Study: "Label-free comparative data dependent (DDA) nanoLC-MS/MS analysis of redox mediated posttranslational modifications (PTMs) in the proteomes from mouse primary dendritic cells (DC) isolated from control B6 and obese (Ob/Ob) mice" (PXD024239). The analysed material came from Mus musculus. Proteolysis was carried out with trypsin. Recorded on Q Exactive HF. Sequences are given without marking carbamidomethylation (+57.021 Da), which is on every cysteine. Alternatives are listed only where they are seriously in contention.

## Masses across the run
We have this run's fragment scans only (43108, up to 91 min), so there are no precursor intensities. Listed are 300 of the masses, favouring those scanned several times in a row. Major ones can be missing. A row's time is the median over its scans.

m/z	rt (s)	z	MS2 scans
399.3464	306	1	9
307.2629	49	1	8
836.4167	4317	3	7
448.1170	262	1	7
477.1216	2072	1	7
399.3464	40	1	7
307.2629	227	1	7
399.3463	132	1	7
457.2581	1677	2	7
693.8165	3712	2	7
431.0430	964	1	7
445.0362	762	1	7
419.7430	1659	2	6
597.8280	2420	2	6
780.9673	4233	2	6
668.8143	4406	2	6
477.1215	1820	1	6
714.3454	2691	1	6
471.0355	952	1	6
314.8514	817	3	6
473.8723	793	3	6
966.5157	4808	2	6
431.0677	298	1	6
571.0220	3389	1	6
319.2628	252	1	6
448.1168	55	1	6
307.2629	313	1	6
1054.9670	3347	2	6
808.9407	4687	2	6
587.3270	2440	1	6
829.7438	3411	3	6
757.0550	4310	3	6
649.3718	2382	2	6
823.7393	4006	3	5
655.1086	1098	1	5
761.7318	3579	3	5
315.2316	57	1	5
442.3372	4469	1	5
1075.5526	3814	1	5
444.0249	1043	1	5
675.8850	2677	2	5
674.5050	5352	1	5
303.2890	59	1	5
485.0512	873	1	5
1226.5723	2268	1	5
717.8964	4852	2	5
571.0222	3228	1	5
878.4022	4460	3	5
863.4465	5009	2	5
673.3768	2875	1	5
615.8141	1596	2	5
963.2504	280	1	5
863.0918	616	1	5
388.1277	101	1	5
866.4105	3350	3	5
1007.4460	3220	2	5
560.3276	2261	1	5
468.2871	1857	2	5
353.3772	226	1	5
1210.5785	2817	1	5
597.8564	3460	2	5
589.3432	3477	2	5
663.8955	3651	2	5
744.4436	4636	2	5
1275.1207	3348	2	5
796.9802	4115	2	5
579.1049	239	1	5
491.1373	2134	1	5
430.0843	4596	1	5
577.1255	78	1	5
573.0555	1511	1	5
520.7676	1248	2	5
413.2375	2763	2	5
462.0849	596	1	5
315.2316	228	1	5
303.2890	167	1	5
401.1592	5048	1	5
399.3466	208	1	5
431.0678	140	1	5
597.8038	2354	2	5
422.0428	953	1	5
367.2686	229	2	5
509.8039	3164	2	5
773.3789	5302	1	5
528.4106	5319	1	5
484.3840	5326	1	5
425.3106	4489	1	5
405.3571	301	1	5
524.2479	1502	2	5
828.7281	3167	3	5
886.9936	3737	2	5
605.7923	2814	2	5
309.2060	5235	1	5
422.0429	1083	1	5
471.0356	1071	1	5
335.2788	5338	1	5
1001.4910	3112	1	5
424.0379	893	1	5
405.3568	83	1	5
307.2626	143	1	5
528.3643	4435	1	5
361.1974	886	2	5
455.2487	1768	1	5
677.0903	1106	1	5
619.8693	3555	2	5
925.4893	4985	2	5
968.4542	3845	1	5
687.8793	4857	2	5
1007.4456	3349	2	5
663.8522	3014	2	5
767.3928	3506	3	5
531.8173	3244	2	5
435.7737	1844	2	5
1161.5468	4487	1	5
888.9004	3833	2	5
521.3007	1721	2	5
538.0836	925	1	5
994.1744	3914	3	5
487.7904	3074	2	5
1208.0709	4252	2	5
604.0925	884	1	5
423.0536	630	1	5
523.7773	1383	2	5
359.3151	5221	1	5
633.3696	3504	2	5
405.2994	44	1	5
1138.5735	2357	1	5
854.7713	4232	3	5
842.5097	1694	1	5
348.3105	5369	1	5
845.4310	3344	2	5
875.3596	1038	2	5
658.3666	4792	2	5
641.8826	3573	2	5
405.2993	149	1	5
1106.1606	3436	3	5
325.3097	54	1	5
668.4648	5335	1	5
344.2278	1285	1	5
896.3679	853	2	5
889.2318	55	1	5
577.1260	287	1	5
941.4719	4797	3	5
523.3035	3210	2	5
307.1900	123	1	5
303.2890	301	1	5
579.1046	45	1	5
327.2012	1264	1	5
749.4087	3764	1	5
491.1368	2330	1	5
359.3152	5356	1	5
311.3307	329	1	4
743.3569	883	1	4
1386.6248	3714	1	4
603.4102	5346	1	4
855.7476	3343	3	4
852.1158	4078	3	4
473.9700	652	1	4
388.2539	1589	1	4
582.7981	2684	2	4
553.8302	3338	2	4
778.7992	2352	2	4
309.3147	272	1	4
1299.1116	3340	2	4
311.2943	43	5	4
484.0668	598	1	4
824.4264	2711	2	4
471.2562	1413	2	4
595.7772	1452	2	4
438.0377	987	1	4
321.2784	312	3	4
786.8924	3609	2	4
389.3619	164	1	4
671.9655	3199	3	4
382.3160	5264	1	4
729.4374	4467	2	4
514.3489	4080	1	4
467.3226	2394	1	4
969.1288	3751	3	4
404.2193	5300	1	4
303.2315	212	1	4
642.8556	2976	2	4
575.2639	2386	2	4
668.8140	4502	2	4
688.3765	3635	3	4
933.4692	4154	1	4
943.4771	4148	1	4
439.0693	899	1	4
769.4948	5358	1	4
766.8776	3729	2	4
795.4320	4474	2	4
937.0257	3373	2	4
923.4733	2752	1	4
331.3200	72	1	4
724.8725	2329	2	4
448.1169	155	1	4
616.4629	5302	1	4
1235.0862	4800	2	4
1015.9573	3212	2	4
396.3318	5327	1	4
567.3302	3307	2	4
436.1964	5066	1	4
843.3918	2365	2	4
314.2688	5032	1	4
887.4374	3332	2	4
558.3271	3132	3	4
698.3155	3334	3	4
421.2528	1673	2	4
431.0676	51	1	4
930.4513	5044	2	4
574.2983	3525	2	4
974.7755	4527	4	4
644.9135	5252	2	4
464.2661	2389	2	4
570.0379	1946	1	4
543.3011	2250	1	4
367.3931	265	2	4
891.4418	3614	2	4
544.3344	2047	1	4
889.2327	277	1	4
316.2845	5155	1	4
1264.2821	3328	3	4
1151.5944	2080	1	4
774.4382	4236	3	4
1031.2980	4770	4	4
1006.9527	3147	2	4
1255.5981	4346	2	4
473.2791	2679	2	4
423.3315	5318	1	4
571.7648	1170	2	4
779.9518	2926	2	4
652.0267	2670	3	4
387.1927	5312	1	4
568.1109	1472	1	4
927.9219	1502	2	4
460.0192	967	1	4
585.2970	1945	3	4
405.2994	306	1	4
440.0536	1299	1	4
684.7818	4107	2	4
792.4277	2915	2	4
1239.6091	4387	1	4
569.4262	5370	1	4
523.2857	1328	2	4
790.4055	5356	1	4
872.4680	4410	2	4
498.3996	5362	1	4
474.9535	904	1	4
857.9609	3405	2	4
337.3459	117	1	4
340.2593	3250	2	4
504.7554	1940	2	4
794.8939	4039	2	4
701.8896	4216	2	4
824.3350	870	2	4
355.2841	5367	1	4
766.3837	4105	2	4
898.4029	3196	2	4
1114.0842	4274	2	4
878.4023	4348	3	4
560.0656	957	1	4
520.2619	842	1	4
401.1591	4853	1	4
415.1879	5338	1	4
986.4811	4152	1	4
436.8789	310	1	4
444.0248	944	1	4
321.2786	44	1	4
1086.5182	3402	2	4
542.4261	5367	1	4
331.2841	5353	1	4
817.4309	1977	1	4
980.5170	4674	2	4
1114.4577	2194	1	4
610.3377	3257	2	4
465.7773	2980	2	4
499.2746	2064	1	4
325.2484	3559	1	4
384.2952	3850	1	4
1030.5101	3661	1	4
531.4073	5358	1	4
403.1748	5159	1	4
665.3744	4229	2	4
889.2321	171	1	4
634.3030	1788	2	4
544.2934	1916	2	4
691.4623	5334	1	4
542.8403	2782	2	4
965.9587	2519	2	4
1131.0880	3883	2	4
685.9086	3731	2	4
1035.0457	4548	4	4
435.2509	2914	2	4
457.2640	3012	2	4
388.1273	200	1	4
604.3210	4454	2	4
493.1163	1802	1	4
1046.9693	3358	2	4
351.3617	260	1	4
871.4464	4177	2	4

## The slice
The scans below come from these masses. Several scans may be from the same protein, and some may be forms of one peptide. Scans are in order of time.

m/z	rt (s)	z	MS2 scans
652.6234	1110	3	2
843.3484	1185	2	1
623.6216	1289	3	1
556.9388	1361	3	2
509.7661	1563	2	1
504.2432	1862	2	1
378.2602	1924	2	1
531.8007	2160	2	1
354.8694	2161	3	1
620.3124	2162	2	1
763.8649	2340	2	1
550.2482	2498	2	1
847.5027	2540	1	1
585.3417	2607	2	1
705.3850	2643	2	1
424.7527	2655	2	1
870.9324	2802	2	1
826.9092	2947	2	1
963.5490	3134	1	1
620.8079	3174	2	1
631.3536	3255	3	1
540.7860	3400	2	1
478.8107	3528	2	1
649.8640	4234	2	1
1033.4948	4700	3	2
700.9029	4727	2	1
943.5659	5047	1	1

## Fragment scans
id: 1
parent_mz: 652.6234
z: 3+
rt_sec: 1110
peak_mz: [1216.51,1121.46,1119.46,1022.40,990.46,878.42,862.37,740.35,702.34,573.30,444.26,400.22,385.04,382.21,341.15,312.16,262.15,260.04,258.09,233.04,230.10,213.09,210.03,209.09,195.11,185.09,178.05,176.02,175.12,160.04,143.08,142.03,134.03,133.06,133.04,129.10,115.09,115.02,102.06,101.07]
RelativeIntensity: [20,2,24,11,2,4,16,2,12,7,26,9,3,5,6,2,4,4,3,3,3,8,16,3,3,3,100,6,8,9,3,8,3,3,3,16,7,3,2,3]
Putative peptide: AAKEPDQPPCCEEPTAR
Certainty: very strong
Source protein: Myeloid cell nuclear differentiation antigen-like protein (Mndal, D0QMC3) (or a close relative)
Identified fragments: [(175.12, "y1+"), (444.26, "y4+"), (573.30, "y5+"), (702.34, "y6+"), (862.37, "y7+"), (1022.40, "y8+"), (1119.46, "y9+"), (1216.51, "y10+"), (143.08, "b2+"), (400.22, "b4+"), (740.35, "b7+"), (382.21, "b4-H2O+"), (115.09, "a2+"), (185.09, "int. PD-CO"), (195.11, "int. PP"), (213.09, "int. PD"), (230.10, "int. PC-CO"), (258.09, "int. PC"), (341.15, "int. PDQ"), (101.07, "immonium Q"), (102.06, "immonium E"), (133.04, "immonium C(cam)")]

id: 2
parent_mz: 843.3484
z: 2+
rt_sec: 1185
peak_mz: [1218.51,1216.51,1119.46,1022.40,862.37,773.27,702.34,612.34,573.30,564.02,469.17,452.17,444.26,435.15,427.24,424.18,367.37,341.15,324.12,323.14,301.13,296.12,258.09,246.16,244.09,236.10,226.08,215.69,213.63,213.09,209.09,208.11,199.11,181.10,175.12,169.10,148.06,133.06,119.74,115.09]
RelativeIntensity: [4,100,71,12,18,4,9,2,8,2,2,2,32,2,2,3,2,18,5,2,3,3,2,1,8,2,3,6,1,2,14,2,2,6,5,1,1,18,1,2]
Compared with scan 1, the neutral mass is about 270.17 Da lighter. The peaks in common include scan 1's y1+, y4+, y5+, y6+, y7+, y8+, y9+ and y10+.
Putative peptide: EPDQPPCCEEPTAR
Certainty: very strong
Source protein: Myeloid cell nuclear differentiation antigen-like protein (Mndal, D0QMC3) (or a close relative)
Identified fragments: [(175.12, "y1+"), (246.16, "y2+"), (444.26, "y4+"), (573.30, "y5+"), (702.34, "y6+"), (862.37, "y7+"), (1022.40, "y8+"), (1119.46, "y9+"), (1216.51, "y10+"), (209.09, "b2-H2O+"), (324.12, "b3-H2O+"), (452.17, "b4-H2O+"), (199.11, "a2+"), (213.09, "int. PD"), (244.09, "int. DQ"), (258.09, "int. PC"), (341.15, "int. PDQ")]

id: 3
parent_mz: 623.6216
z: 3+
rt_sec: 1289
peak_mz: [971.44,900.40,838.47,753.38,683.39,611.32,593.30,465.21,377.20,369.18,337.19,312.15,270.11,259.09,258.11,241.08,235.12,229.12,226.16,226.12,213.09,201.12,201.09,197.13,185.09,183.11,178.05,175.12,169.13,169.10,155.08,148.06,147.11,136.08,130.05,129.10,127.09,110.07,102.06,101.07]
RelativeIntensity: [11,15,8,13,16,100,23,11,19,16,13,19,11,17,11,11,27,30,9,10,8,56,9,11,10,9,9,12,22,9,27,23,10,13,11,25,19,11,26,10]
Putative peptide: VEGPVDTAEASSDPHTEK
Certainty: strong
Source protein: A-kinase anchor protein 8 (Akap8, Q9DBR0)
Identified fragments: [(147.11, "y1+"), (377.20, "y3+"), (611.32, "y5+"), (900.40, "y8+"), (971.44, "y9+"), (229.12, "b2+"), (129.10, "y1-H2O+"), (593.30, "y5-H2O+"), (201.12, "a2+"), (312.15, "int. PVD"), (369.18, "int. GPVD"), (465.21, "int. PHTE"), (102.06, "immonium E"), (110.07, "immonium H")]

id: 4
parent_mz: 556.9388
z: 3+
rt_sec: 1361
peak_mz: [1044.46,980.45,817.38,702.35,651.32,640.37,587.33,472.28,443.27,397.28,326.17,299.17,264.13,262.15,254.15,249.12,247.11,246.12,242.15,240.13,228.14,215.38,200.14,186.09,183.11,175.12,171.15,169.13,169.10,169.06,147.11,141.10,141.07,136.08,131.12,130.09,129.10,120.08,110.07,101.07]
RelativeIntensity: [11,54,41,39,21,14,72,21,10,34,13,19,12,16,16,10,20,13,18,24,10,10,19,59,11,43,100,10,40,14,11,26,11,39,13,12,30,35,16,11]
Putative peptide: no confident match

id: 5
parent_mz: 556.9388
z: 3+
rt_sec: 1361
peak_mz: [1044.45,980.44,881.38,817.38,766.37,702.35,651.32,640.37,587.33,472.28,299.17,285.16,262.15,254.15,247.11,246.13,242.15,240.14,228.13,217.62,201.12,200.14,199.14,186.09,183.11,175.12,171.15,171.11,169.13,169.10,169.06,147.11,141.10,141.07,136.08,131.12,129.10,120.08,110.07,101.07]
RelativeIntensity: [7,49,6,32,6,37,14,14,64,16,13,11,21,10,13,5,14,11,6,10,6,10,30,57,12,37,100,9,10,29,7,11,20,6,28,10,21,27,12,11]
Putative peptide: VVANLQYDDGSGM[Oxidation]KR
Certainty: strong
Source protein: DNA damage-binding protein 1 (Ddb1, Q3U1J4)
Identified fragments: [(175.12, "y1+"), (651.32, "y6+"), (766.37, "y7+"), (881.38, "y8+"), (1044.45, "y9+"), (199.14, "b2+"), (587.33, "y6-CH4SO+"), (702.35, "y7-CH4SO+"), (817.38, "y8-CH4SO+"), (980.44, "y9-CH4SO+"), (171.15, "a2+"), (285.16, "int. VAN"), (299.17, "int. ANL"), (101.07, "immonium Q"), (136.08, "immonium Y")]

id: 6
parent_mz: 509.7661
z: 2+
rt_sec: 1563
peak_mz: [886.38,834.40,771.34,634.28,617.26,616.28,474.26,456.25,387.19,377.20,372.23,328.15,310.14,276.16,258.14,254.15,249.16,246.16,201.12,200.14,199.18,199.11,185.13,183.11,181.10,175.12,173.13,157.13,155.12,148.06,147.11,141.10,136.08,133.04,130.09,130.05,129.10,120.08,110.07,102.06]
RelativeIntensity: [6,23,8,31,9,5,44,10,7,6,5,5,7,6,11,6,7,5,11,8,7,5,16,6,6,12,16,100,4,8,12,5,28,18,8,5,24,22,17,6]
Putative peptide: AISLCPTEK
Certainty: very strong
Source protein: Mitochondrial import receptor subunit TOM70 (Tomm70, Q9CZW5)
Identified fragments: [(147.11, "y1+"), (276.16, "y2+"), (377.20, "y3+"), (474.26, "y4+"), (634.28, "y5+"), (834.40, "y7+"), (185.13, "b2+"), (129.10, "y1-H2O+"), (130.09, "y1-NH3+"), (258.14, "y2-H2O+"), (456.25, "y4-H2O+"), (616.28, "y5-H2O+"), (617.26, "y5-NH3+"), (254.15, "b3-H2O+"), (157.13, "a2+"), (173.13, "int. IS-CO"), (181.10, "int. PT-H2O"), (183.11, "int. IS-H2O"), (199.11, "int. PT"), (201.12, "int. IS"), (310.14, "int. PTE-H2O"), (328.15, "int. PTE"), (102.06, "immonium E"), (133.04, "immonium C(cam)")]

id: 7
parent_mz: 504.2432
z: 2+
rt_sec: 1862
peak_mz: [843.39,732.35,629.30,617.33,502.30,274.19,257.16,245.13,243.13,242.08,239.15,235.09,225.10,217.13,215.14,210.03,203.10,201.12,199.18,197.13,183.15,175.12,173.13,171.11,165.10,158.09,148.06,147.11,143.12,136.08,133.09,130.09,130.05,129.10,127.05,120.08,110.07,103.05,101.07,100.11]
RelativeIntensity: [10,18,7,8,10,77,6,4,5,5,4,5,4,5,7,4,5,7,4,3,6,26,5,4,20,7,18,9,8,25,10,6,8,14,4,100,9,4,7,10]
Putative peptide: FQDDLDVR
Certainty: very strong
Source protein: Ras GTPase-activating protein 3 (Rasa3, Q60790)
Identified fragments: [(175.12, "y1+"), (274.19, "y2+"), (502.30, "y4+"), (617.33, "y5+"), (732.35, "y6+"), (158.09, "y1-NH3+"), (257.16, "y2-NH3+"), (843.39, "y7-NH3+"), (101.07, "immonium Q"), (120.08, "immonium F")]

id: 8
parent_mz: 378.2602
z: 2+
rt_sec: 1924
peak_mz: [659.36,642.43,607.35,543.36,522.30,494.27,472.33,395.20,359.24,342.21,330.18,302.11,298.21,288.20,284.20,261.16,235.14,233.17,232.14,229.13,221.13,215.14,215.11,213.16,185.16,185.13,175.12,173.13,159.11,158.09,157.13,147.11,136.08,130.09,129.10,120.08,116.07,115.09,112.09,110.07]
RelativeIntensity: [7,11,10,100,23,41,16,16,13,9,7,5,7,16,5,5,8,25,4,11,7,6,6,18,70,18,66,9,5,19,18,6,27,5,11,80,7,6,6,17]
Putative peptide: LVAIIAR
Certainty: strong
Source protein: Inosine-5'-monophosphate dehydrogenase 2 (Impdh2, P24547) (or a close relative)
Identified fragments: [(175.12, "y1+"), (359.24, "y3+"), (472.33, "y4+"), (543.36, "y5+"), (642.43, "y6+"), (213.16, "b2+"), (284.20, "b3+"), (158.09, "y1-NH3+"), (229.13, "y2-NH3+"), (342.21, "y3-NH3+"), (185.16, "a2+"), (157.13, "int. AI-CO"), (185.13, "int. AI"), (298.21, "int. AII"), (112.09, "immonium R-NH3")]

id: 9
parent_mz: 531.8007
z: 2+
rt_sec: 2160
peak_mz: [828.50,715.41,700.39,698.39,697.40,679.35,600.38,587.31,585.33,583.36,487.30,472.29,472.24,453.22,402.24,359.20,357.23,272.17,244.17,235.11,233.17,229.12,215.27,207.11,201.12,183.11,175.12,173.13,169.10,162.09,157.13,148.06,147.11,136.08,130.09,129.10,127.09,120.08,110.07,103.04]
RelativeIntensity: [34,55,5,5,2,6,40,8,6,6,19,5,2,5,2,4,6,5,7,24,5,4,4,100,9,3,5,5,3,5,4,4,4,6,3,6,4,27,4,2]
Putative peptide: SFLDISRPK
Certainty: very strong
Source protein: DNA damage-binding protein 1 (Ddb1, Q3U1J4)
Identified fragments: [(147.11, "y1+"), (244.17, "y2+"), (487.30, "y4+"), (600.38, "y5+"), (715.41, "y6+"), (828.50, "y7+"), (235.11, "b2+"), (129.10, "y1-H2O+"), (130.09, "y1-NH3+"), (583.36, "y5-NH3+"), (697.40, "y6-H2O+"), (698.39, "y6-NH3+"), (207.11, "a2+"), (173.13, "int. IS-CO"), (183.11, "int. IS-H2O"), (201.12, "int. IS"), (229.12, "int. LD"), (357.23, "int. ISR"), (120.08, "immonium F")]

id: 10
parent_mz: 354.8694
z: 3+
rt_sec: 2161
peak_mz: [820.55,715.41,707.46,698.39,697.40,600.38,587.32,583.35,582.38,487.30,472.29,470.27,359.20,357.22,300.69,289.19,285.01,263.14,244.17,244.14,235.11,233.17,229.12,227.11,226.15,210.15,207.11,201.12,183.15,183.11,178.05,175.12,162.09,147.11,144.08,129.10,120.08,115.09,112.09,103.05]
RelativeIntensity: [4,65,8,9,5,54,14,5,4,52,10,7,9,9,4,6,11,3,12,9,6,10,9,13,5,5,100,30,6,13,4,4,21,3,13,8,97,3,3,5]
Same neutral mass as scan 9, at another charge and at about the same time. The peaks in common include that scan's b2+, y1+, y2+, y4+, y5+ and y6+.
Putative peptide: SFLDISRPK
Certainty: very strong
Source protein: DNA damage-binding protein 1 (Ddb1, Q3U1J4)
Identified fragments: [(147.11, "y1+"), (244.17, "y2+"), (487.30, "y4+"), (600.38, "y5+"), (300.69, "y5++"), (715.41, "y6+"), (235.11, "b2+"), (129.10, "y1-H2O+"), (226.15, "y2-H2O+"), (470.27, "y4-NH3+"), (582.38, "y5-H2O+"), (583.35, "y5-NH3+"), (697.40, "y6-H2O+"), (698.39, "y6-NH3+"), (207.11, "a2+"), (183.11, "int. IS-H2O"), (201.12, "int. IS"), (229.12, "int. LD"), (244.14, "int. SR"), (357.22, "int. ISR"), (112.09, "immonium R-NH3"), (120.08, "immonium F")]

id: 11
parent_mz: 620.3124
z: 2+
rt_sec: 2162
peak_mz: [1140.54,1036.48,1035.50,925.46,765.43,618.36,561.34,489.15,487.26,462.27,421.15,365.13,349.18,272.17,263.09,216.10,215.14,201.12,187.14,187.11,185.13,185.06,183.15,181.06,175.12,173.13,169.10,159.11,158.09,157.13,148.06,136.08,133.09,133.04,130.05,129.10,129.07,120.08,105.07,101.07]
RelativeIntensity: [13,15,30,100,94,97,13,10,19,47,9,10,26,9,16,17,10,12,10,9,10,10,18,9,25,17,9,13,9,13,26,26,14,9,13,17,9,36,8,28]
Putative peptide: VSQCFGVLSSR
Certainty: very strong
Source protein: DNA damage-binding protein 1 (Ddb1, Q3U1J4)
Identified fragments: [(175.12, "y1+"), (349.18, "y3+"), (462.27, "y4+"), (561.34, "y5+"), (618.36, "y6+"), (765.43, "y7+"), (925.46, "y8+"), (1140.54, "y10+"), (187.11, "b2+"), (158.09, "y1-NH3+"), (1035.50, "y9-H2O+"), (1036.48, "y9-NH3+"), (169.10, "b2-H2O+"), (159.11, "a2+"), (173.13, "int. LS-CO"), (201.12, "int. LS"), (216.10, "int. SQ"), (365.13, "int. CFG"), (101.07, "immonium Q"), (120.08, "immonium F"), (133.04, "immonium C(cam)")]

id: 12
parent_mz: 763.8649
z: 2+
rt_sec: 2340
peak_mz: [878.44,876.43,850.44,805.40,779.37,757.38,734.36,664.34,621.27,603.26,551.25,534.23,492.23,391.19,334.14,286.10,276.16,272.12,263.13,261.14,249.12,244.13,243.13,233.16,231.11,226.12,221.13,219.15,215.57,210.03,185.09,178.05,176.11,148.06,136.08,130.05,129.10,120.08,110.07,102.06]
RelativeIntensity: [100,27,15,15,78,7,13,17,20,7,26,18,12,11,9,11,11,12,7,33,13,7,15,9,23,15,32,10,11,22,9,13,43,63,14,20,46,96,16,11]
Putative peptide: FTTSDVAAIETDKE
Certainty: very strong
Source protein: Hexokinase-1 (Hk1, P17710)
Identified fragments: [(148.06, "y1+"), (276.16, "y2+"), (391.19, "y3+"), (492.23, "y4+"), (621.27, "y5+"), (734.36, "y6+"), (805.40, "y7+"), (876.43, "y8+"), (249.12, "b2+"), (130.05, "y1-H2O+"), (603.26, "y5-H2O+"), (231.11, "b2-H2O+"), (534.23, "b5-H2O+"), (221.13, "a2+"), (243.13, "int. IE"), (244.13, "int. DK"), (102.06, "immonium E"), (120.08, "immonium F")]

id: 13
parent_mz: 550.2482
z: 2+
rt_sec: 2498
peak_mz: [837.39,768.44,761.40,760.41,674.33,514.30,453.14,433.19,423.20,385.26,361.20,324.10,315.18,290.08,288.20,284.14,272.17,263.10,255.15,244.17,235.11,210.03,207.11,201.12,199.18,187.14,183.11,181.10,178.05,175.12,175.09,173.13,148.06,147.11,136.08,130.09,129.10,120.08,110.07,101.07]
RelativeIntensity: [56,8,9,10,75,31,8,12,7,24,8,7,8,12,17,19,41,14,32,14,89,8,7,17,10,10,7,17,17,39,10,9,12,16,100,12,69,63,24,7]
Putative peptide: DFYCEIPR
Certainty: very strong
Source protein: Ras GTPase-activating protein 3 (Rasa3, Q60790)
Identified fragments: [(175.12, "y1+"), (272.17, "y2+"), (385.26, "y3+"), (514.30, "y4+"), (674.33, "y5+"), (837.39, "y6+"), (263.10, "b2+"), (255.15, "y2-NH3+"), (235.11, "a2+"), (290.08, "int. CE"), (324.10, "int. YC"), (453.14, "int. YCE"), (120.08, "immonium F"), (136.08, "immonium Y")]

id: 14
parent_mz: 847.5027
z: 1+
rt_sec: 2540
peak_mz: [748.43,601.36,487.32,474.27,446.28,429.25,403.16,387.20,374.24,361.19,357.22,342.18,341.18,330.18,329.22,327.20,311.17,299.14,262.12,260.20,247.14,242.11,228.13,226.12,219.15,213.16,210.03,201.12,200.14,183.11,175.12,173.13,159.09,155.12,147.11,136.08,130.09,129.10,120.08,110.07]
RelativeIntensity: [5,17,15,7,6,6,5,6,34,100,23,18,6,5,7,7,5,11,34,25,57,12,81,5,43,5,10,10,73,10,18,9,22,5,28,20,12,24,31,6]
Putative peptide: VFNINLK
Certainty: very strong
Source protein: Myeloid cell nuclear differentiation antigen-like protein (Mndal, D0QMC3) (or a close relative)
Identified fragments: [(147.11, "y1+"), (260.20, "y2+"), (374.24, "y3+"), (487.32, "y4+"), (601.36, "y5+"), (748.43, "y6+"), (247.14, "b2+"), (361.19, "b3+"), (474.27, "b4+"), (129.10, "y1-H2O+"), (219.15, "a2+"), (446.28, "a4+"), (200.14, "int. NI-CO"), (228.13, "int. NI"), (262.12, "int. FN"), (342.18, "int. NIN"), (120.08, "immonium F")]

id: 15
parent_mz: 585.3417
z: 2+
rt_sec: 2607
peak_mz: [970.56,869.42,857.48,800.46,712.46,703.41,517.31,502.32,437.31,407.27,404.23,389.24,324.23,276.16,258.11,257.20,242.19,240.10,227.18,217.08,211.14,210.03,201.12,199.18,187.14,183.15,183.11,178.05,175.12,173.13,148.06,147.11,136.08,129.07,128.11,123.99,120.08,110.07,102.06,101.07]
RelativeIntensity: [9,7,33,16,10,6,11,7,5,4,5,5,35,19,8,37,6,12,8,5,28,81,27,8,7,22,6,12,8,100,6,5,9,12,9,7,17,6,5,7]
Putative peptide: SIEQPILLKE
Certainty: very strong
Source protein: Ras GTPase-activating protein 3 (Rasa3, Q60790)
Identified fragments: [(148.06, "y1+"), (276.16, "y2+"), (389.24, "y3+"), (502.32, "y4+"), (712.46, "y6+"), (201.12, "b2+"), (183.11, "b2-H2O+"), (173.13, "a2+"), (324.23, "int. PIL"), (437.31, "int. PILL"), (101.07, "immonium Q"), (102.06, "immonium E")]

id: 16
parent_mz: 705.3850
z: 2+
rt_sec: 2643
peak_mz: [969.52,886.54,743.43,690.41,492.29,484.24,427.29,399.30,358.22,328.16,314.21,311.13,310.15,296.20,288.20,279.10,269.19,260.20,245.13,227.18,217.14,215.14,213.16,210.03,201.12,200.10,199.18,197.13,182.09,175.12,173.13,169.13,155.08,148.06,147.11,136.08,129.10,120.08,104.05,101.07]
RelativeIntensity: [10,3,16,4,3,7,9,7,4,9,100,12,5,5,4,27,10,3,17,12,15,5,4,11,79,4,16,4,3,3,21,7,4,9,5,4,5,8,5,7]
Putative peptide: QAQLPEPLGTDIK
Certainty: very strong
Source protein: Myeloid cell nuclear differentiation antigen-like protein (Mndal, D0QMC3)
Identified fragments: [(147.11, "y1+"), (260.20, "y2+"), (743.43, "y7+"), (969.52, "y9+"), (200.10, "b2+"), (328.16, "b3+"), (129.10, "y1-H2O+"), (182.09, "b2-H2O+"), (310.15, "b3-H2O+"), (311.13, "b3-NH3+"), (101.07, "a1+")]

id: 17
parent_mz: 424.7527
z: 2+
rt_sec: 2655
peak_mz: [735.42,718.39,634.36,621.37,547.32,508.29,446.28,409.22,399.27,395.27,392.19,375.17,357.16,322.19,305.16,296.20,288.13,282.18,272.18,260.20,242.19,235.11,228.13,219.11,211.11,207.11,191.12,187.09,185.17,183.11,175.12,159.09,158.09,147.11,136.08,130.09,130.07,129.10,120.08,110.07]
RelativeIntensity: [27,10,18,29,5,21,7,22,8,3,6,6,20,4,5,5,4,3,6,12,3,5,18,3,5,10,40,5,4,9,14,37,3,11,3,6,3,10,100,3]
Putative peptide: INLVSFR
Certainty: very strong
Source protein: Pre-mRNA-splicing factor CWC22 homolog (Cwc22, Q8C5N3)
Identified fragments: [(175.12, "y1+"), (322.19, "y2+"), (409.22, "y3+"), (508.29, "y4+"), (621.37, "y5+"), (735.42, "y6+"), (228.13, "b2+"), (158.09, "y1-NH3+"), (305.16, "y2-NH3+"), (392.19, "y3-NH3+"), (718.39, "y6-NH3+"), (211.11, "b2-NH3+"), (207.11, "int. SF-CO"), (235.11, "int. SF"), (120.08, "immonium F")]

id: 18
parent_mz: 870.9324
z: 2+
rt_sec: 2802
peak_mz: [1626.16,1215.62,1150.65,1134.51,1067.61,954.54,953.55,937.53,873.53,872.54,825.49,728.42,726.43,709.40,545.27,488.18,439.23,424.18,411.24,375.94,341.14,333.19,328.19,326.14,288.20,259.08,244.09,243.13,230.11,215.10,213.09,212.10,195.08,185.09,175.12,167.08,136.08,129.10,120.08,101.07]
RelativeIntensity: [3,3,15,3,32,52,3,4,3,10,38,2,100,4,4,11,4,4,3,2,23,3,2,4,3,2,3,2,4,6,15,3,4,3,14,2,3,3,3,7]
Putative peptide: ADPDQM[Oxidation]IEVPNNIIR
Certainty: strong
Source protein: Myeloid cell nuclear differentiation antigen-like protein (Mndal, D0QMC3)
Identified fragments: [(175.12, "y1+"), (288.20, "y2+"), (726.43, "y6+"), (825.49, "y7+"), (954.54, "y8+"), (1067.61, "y9+"), (709.40, "y6-NH3+"), (1150.65, "y10-CH4SO+"), (185.09, "int. DP-CO"), (212.10, "int. PN"), (213.09, "int. DP"), (243.13, "int. IE"), (244.09, "int. DQ"), (326.14, "int. PNN"), (341.14, "int. PDQ"), (439.23, "int. PNNI"), (488.18, "int. PDQM[Oxidation]"), (101.07, "immonium Q")]

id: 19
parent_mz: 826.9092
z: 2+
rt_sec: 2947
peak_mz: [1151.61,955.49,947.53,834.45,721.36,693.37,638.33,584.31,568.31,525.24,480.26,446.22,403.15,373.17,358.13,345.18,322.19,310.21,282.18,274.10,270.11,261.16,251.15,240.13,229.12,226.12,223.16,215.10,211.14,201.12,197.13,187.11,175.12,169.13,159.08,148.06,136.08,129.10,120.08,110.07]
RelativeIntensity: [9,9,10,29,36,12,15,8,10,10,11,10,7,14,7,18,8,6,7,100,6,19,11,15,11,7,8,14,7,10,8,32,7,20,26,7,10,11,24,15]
Putative peptide: SADVEPVSASAAHILGE
Certainty: strong
Source protein: Ras GTPase-activating protein 3 (Rasa3, Q60790)
Identified fragments: [(148.06, "y1+"), (568.31, "y5+"), (955.49, "y10+"), (1151.61, "y12+"), (159.08, "b2+"), (274.10, "b3+"), (373.17, "b4+"), (345.18, "a4+"), (322.19, "int. AHI"), (110.07, "immonium H")]

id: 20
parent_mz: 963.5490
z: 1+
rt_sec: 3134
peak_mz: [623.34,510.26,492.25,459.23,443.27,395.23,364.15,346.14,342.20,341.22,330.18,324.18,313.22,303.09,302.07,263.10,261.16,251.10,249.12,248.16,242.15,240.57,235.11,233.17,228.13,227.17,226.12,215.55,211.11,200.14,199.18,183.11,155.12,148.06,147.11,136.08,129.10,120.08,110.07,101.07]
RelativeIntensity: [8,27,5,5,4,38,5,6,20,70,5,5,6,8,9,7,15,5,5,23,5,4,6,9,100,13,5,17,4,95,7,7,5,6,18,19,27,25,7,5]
Putative peptide: NILIDFTK
Certainty: very strong
Source protein: Hexokinase-1 (Hk1, P17710) (or a close relative)
Identified fragments: [(147.11, "y1+"), (248.16, "y2+"), (395.23, "y3+"), (510.26, "y4+"), (623.34, "y5+"), (228.13, "b2+"), (341.22, "b3+"), (129.10, "y1-H2O+"), (200.14, "a2+"), (313.22, "a3+"), (199.18, "int. IL-CO"), (227.17, "int. IL"), (235.11, "int. DF-CO"), (249.12, "int. FT"), (263.10, "int. DF"), (342.20, "int. LID"), (346.14, "int. DFT-H2O"), (364.15, "int. DFT"), (120.08, "immonium F")]

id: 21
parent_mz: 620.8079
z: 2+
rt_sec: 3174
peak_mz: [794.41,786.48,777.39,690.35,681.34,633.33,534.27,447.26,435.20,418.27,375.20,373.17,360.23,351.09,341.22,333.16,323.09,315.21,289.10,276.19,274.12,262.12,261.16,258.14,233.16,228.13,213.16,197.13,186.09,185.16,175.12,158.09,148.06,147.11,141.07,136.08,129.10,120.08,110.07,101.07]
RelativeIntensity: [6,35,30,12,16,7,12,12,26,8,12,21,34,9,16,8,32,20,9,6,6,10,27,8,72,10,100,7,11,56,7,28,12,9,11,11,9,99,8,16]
Putative peptide: NAFNLFVCQK
Certainty: very strong
Source protein: DNA damage-binding protein 1 (Ddb1, Q3U1J4)
Identified fragments: [(147.11, "y1+"), (435.20, "y3+"), (534.27, "y4+"), (681.34, "y5+"), (794.41, "y6+"), (186.09, "b2+"), (333.16, "b3+"), (129.10, "y1-H2O+"), (258.14, "y2-NH3+"), (777.39, "y6-NH3+"), (158.09, "a2+"), (360.23, "int. LFV"), (375.20, "int. FNL"), (101.07, "immonium Q"), (120.08, "immonium F")]

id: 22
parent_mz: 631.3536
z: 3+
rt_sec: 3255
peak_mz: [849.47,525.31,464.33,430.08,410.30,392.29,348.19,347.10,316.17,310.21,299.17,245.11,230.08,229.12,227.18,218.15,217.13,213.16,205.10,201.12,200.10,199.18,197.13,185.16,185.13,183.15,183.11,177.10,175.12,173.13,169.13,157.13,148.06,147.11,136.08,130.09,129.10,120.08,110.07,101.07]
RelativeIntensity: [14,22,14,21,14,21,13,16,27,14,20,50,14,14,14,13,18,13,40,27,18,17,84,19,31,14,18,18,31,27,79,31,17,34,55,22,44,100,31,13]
Putative peptide: FGVPVIADGGIQNVGHIAK
Certainty: weak
Source protein: Inosine-5'-monophosphate dehydrogenase 2 (Impdh2, P24547), if the peptide is right
Identified fragments: [(147.11, "y1+"), (218.15, "y2+"), (525.31, "y5+"), (205.10, "b2+"), (129.10, "y1-H2O+"), (130.09, "y1-NH3+"), (201.12, "y2-NH3+"), (849.47, "y8-NH3+"), (177.10, "a2+"), (230.08, "int. DGG"), (299.17, "int. GIQ"), (310.21, "int. PVI"), (101.07, "immonium Q"), (110.07, "immonium H"), (120.08, "immonium F")]

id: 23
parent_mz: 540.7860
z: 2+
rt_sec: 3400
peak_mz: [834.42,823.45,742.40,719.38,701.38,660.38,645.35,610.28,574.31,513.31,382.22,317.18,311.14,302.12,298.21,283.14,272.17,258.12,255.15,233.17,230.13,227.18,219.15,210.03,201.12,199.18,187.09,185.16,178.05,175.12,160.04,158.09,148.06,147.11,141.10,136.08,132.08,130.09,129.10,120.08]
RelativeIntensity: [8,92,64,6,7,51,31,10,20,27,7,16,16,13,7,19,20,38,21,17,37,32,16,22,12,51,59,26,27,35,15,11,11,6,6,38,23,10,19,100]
Putative peptide: AWYFLQPR
Certainty: very strong
Source protein: Ras GTPase-activating protein 3 (Rasa3, Q60790)
Identified fragments: [(175.12, "y1+"), (272.17, "y2+"), (513.31, "y4+"), (660.38, "y5+"), (823.45, "y6+"), (258.12, "b2+"), (158.09, "y1-NH3+"), (255.15, "y2-NH3+"), (230.13, "a2+"), (283.14, "int. YF-CO"), (311.14, "int. YF"), (120.08, "immonium F"), (136.08, "immonium Y")]

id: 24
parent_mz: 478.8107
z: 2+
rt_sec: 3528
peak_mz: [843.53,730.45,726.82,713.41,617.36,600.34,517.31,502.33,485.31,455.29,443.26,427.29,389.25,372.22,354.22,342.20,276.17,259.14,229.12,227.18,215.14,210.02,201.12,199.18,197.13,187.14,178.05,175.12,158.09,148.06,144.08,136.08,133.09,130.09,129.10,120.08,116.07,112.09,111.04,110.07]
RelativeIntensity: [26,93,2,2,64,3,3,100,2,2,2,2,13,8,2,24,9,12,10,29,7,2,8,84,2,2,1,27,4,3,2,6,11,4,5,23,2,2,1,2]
Putative peptide: ILIDILTR
Certainty: very strong
Source protein: Hexokinase-1 (Hk1, P17710)
Identified fragments: [(175.12, "y1+"), (276.17, "y2+"), (389.25, "y3+"), (502.33, "y4+"), (617.36, "y5+"), (730.45, "y6+"), (843.53, "y7+"), (227.18, "b2+"), (455.29, "b4+"), (158.09, "y1-NH3+"), (259.14, "y2-NH3+"), (372.22, "y3-NH3+"), (485.31, "y4-NH3+"), (600.34, "y5-NH3+"), (713.41, "y6-NH3+"), (199.18, "a2+"), (427.29, "a4+"), (187.14, "int. LT-CO"), (197.13, "int. LT-H2O"), (201.12, "int. ID-CO"), (215.14, "int. LT"), (229.12, "int. ID"), (342.20, "int. LID"), (112.09, "immonium R-NH3")]

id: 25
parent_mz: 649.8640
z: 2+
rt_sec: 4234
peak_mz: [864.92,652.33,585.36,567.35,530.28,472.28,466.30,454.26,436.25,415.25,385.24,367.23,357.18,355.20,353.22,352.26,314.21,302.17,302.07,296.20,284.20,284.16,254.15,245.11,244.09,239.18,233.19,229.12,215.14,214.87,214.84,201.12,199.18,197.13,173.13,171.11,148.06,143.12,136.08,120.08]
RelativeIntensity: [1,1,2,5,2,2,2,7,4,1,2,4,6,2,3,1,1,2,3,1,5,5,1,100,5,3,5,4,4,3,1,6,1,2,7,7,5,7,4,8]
Putative peptide: AVITSLLDQIPE
Certainty: very strong
Source protein: SEC24 homolog C, COPII coat complex component (Sec24c, G3X972)
Identified fragments: [(148.06, "y1+"), (245.11, "y2+"), (171.11, "b2+"), (284.20, "b3+"), (385.24, "b4+"), (472.28, "b5+"), (585.36, "b6+"), (367.23, "b4-H2O+"), (454.26, "b5-H2O+"), (567.35, "b6-H2O+"), (143.12, "a2+"), (173.13, "int. SL-CO"), (197.13, "int. IT-H2O"), (201.12, "int. SL"), (215.14, "int. IT"), (229.12, "int. LD"), (244.09, "int. DQ"), (284.16, "int. ITS-H2O"), (296.20, "int. VIT-H2O"), (302.17, "int. ITS"), (314.21, "int. VIT"), (357.18, "int. LDQ"), (415.25, "int. ITSL")]

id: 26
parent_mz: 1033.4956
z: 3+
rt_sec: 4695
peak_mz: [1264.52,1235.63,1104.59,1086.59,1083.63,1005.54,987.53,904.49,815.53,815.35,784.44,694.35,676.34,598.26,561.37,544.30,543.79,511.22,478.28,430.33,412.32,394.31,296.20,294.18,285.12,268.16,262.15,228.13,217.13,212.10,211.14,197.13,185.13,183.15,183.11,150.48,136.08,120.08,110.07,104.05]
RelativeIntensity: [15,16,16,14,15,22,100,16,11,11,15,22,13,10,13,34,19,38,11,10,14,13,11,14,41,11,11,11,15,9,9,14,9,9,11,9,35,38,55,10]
Putative peptide: GAVLHSEPLTVMVLTATDPFEYESPEHE
Certainty: strong
Source protein: Myeloid cell nuclear differentiation antigen-like protein (Mndal, D0QMC3) (or a close relative)
Identified fragments: [(285.12, "y2+"), (511.22, "y4+"), (228.13, "b3+"), (478.28, "b5+"), (694.35, "b7+"), (904.49, "b9+"), (1005.54, "b10+"), (1235.63, "b12+"), (676.34, "b7-H2O+"), (987.53, "b10-H2O+"), (1086.59, "b11-H2O+"), (543.79, "b11-H2O++"), (183.15, "int. PL-CO"), (211.14, "int. PL"), (104.05, "immonium M"), (110.07, "immonium H"), (120.08, "immonium F"), (136.08, "immonium Y")]

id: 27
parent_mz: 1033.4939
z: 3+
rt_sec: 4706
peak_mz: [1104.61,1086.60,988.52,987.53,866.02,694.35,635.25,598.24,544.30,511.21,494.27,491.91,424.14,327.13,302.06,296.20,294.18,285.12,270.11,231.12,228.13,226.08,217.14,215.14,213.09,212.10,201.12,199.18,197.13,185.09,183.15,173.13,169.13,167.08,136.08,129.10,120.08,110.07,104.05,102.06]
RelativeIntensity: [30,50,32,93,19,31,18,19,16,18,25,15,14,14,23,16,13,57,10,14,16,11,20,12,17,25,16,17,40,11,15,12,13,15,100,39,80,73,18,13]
The same precursor as scan 26 and at about the same time. Shared peaks include that scan's b3+, b7+, y2+ and y4+.
Putative peptide: GAVLHSEPLTVMVLTATDPFEYESPEHE
Certainty: weak
Source protein: Myeloid cell nuclear differentiation antigen-like protein (Mndal, D0QMC3) (or a close relative), if the peptide is right
Identified fragments: [(285.12, "y2+"), (511.21, "y4+"), (598.24, "y5+"), (228.13, "b3+"), (694.35, "b7+"), (1104.61, "b11+"), (987.53, "b10-H2O+"), (494.27, "b10-H2O++"), (1086.60, "b11-H2O+"), (167.08, "int. SP-H2O"), (173.13, "int. TV-CO"), (185.09, "int. SP"), (197.13, "int. LT-H2O"), (201.12, "int. TV"), (213.09, "int. DP"), (215.14, "int. LT"), (231.12, "int. VM"), (102.06, "immonium E"), (104.05, "immonium M"), (110.07, "immonium H"), (120.08, "immonium F"), (136.08, "immonium Y")]

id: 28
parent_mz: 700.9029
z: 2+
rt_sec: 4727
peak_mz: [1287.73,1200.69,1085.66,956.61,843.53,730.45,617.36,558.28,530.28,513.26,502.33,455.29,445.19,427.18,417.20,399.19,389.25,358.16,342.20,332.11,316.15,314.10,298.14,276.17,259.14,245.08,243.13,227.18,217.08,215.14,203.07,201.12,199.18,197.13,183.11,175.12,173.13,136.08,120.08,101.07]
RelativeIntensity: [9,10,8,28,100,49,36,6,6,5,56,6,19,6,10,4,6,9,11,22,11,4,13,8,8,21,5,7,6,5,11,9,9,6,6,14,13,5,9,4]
Compared with scan 24, the neutral mass is about 444.18 Da heavier. The peaks in common include that scan's y1+, y2+, y3+, y4+, y5+, y6+ and y7+.
Putative peptide: LSDEILIDILTR
Certainty: very strong
Source protein: Hexokinase-1 (Hk1, P17710)
Identified fragments: [(175.12, "y1+"), (276.17, "y2+"), (389.25, "y3+"), (502.33, "y4+"), (617.36, "y5+"), (730.45, "y6+"), (843.53, "y7+"), (956.61, "y8+"), (1085.66, "y9+"), (1200.69, "y10+"), (1287.73, "y11+"), (201.12, "b2+"), (316.15, "b3+"), (445.19, "b4+"), (558.28, "b5+"), (259.14, "y2-NH3+"), (183.11, "b2-H2O+"), (298.14, "b3-H2O+"), (427.18, "b4-H2O+"), (173.13, "a2+"), (417.20, "a4+"), (530.28, "a5+"), (197.13, "int. LT-H2O"), (199.18, "int. IL-CO"), (203.07, "int. SD"), (215.14, "int. LT"), (217.08, "int. DE-CO"), (227.18, "int. IL"), (243.13, "int. EI"), (245.08, "int. DE"), (314.10, "int. SDE-H2O"), (332.11, "int. SDE"), (342.20, "int. LID"), (358.16, "int. DEI"), (455.29, "int. ILID")]

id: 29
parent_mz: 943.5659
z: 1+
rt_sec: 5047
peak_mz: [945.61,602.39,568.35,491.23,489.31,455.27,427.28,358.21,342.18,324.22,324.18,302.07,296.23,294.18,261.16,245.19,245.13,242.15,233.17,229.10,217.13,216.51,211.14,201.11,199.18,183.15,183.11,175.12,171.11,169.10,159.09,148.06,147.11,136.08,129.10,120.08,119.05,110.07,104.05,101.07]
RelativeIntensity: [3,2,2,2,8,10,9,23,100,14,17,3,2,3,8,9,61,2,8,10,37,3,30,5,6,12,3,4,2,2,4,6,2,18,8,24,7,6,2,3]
Putative peptide: MPIIPFLL
Certainty: very strong
Source protein: Very-long-chain enoyl-CoA reductase (Tecr, Q9CY27)
Identified fragments: [(245.19, "y2+"), (489.31, "y4+"), (602.39, "y5+"), (229.10, "b2+"), (342.18, "b3+"), (455.27, "b4+"), (201.11, "a2+"), (358.21, "int. IPF"), (568.35, "int. PIIPF"), (104.05, "immonium M"), (120.08, "immonium F")]

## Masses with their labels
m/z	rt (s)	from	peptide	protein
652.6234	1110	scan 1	AAKEPDQPPCCEEPTAR	Mndal (or a close relative)
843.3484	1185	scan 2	EPDQPPCCEEPTAR	Mndal (or a close relative)
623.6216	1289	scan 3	VEGPVDTAEASSDPHTEK	Akap8
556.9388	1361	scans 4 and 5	VVANLQYDDGSGM[Oxidation]KR	Ddb1
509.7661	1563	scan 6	AISLCPTEK	Tomm70
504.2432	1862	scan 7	FQDDLDVR	Rasa3
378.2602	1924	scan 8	LVAIIAR	Impdh2 (or a close relative)
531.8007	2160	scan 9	SFLDISRPK	Ddb1
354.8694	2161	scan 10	SFLDISRPK	Ddb1
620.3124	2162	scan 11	VSQCFGVLSSR	Ddb1
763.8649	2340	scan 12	FTTSDVAAIETDKE	Hk1
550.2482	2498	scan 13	DFYCEIPR	Rasa3
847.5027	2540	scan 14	VFNINLK	Mndal (or a close relative)
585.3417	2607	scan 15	SIEQPILLKE	Rasa3
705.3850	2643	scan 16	QAQLPEPLGTDIK	Mndal
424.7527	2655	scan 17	INLVSFR	Cwc22
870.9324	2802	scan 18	ADPDQM[Oxidation]IEVPNNIIR	Mndal
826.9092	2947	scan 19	SADVEPVSASAAHILGE	Rasa3
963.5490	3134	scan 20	NILIDFTK	Hk1 (or a close relative)
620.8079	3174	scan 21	NAFNLFVCQK	Ddb1
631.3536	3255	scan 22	FGVPVIADGGIQNVGHIAK (uncertain)	Impdh2, if the peptide is right
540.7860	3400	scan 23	AWYFLQPR	Rasa3
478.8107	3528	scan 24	ILIDILTR	Hk1
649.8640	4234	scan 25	AVITSLLDQIPE	Sec24c
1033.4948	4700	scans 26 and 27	GAVLHSEPLTVMVLTATDPFEYESPEHE	Mndal (or a close relative)
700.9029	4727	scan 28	LSDEILIDILTR	Hk1
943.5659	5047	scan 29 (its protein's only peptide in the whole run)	MPIIPFLL	Tecr (rests on one peptide)

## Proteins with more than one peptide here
- Scans 1, 2, 14, 16, 18 and 26: 6 peptides of Myeloid cell nuclear differentiation antigen-like protein (Mndal, D0QMC3). These scans cover residues 205-217, 257-273, 307-334, 354-360 and 392-406 of its 538 residues. 4 of the peptides could also come from a close relative. Scan 27 may belong here too.
- Scans 5, 9, 10, 11 and 21: 4 peptides of DNA damage-binding protein 1 (Ddb1, Q3U1J4). These scans cover residues 729-739, 970-979, 1096-1104 and 1108-1122 of its 1140 residues.
- Scans 7, 13, 15, 19 and 23: 5 peptides of Ras GTPase-activating protein 3 (Rasa3, Q60790). These scans cover residues 64-71, 261-268, 310-326, 467-474 and 571-580 of its 834 residues.
- Scans 12, 20, 24 and 28: 4 peptides of Hexokinase-1 (Hk1, P17710). These scans cover residues 87-98, 390-403 and 812-819 of its 974 residues. 1 of the peptides could also come from a close relative.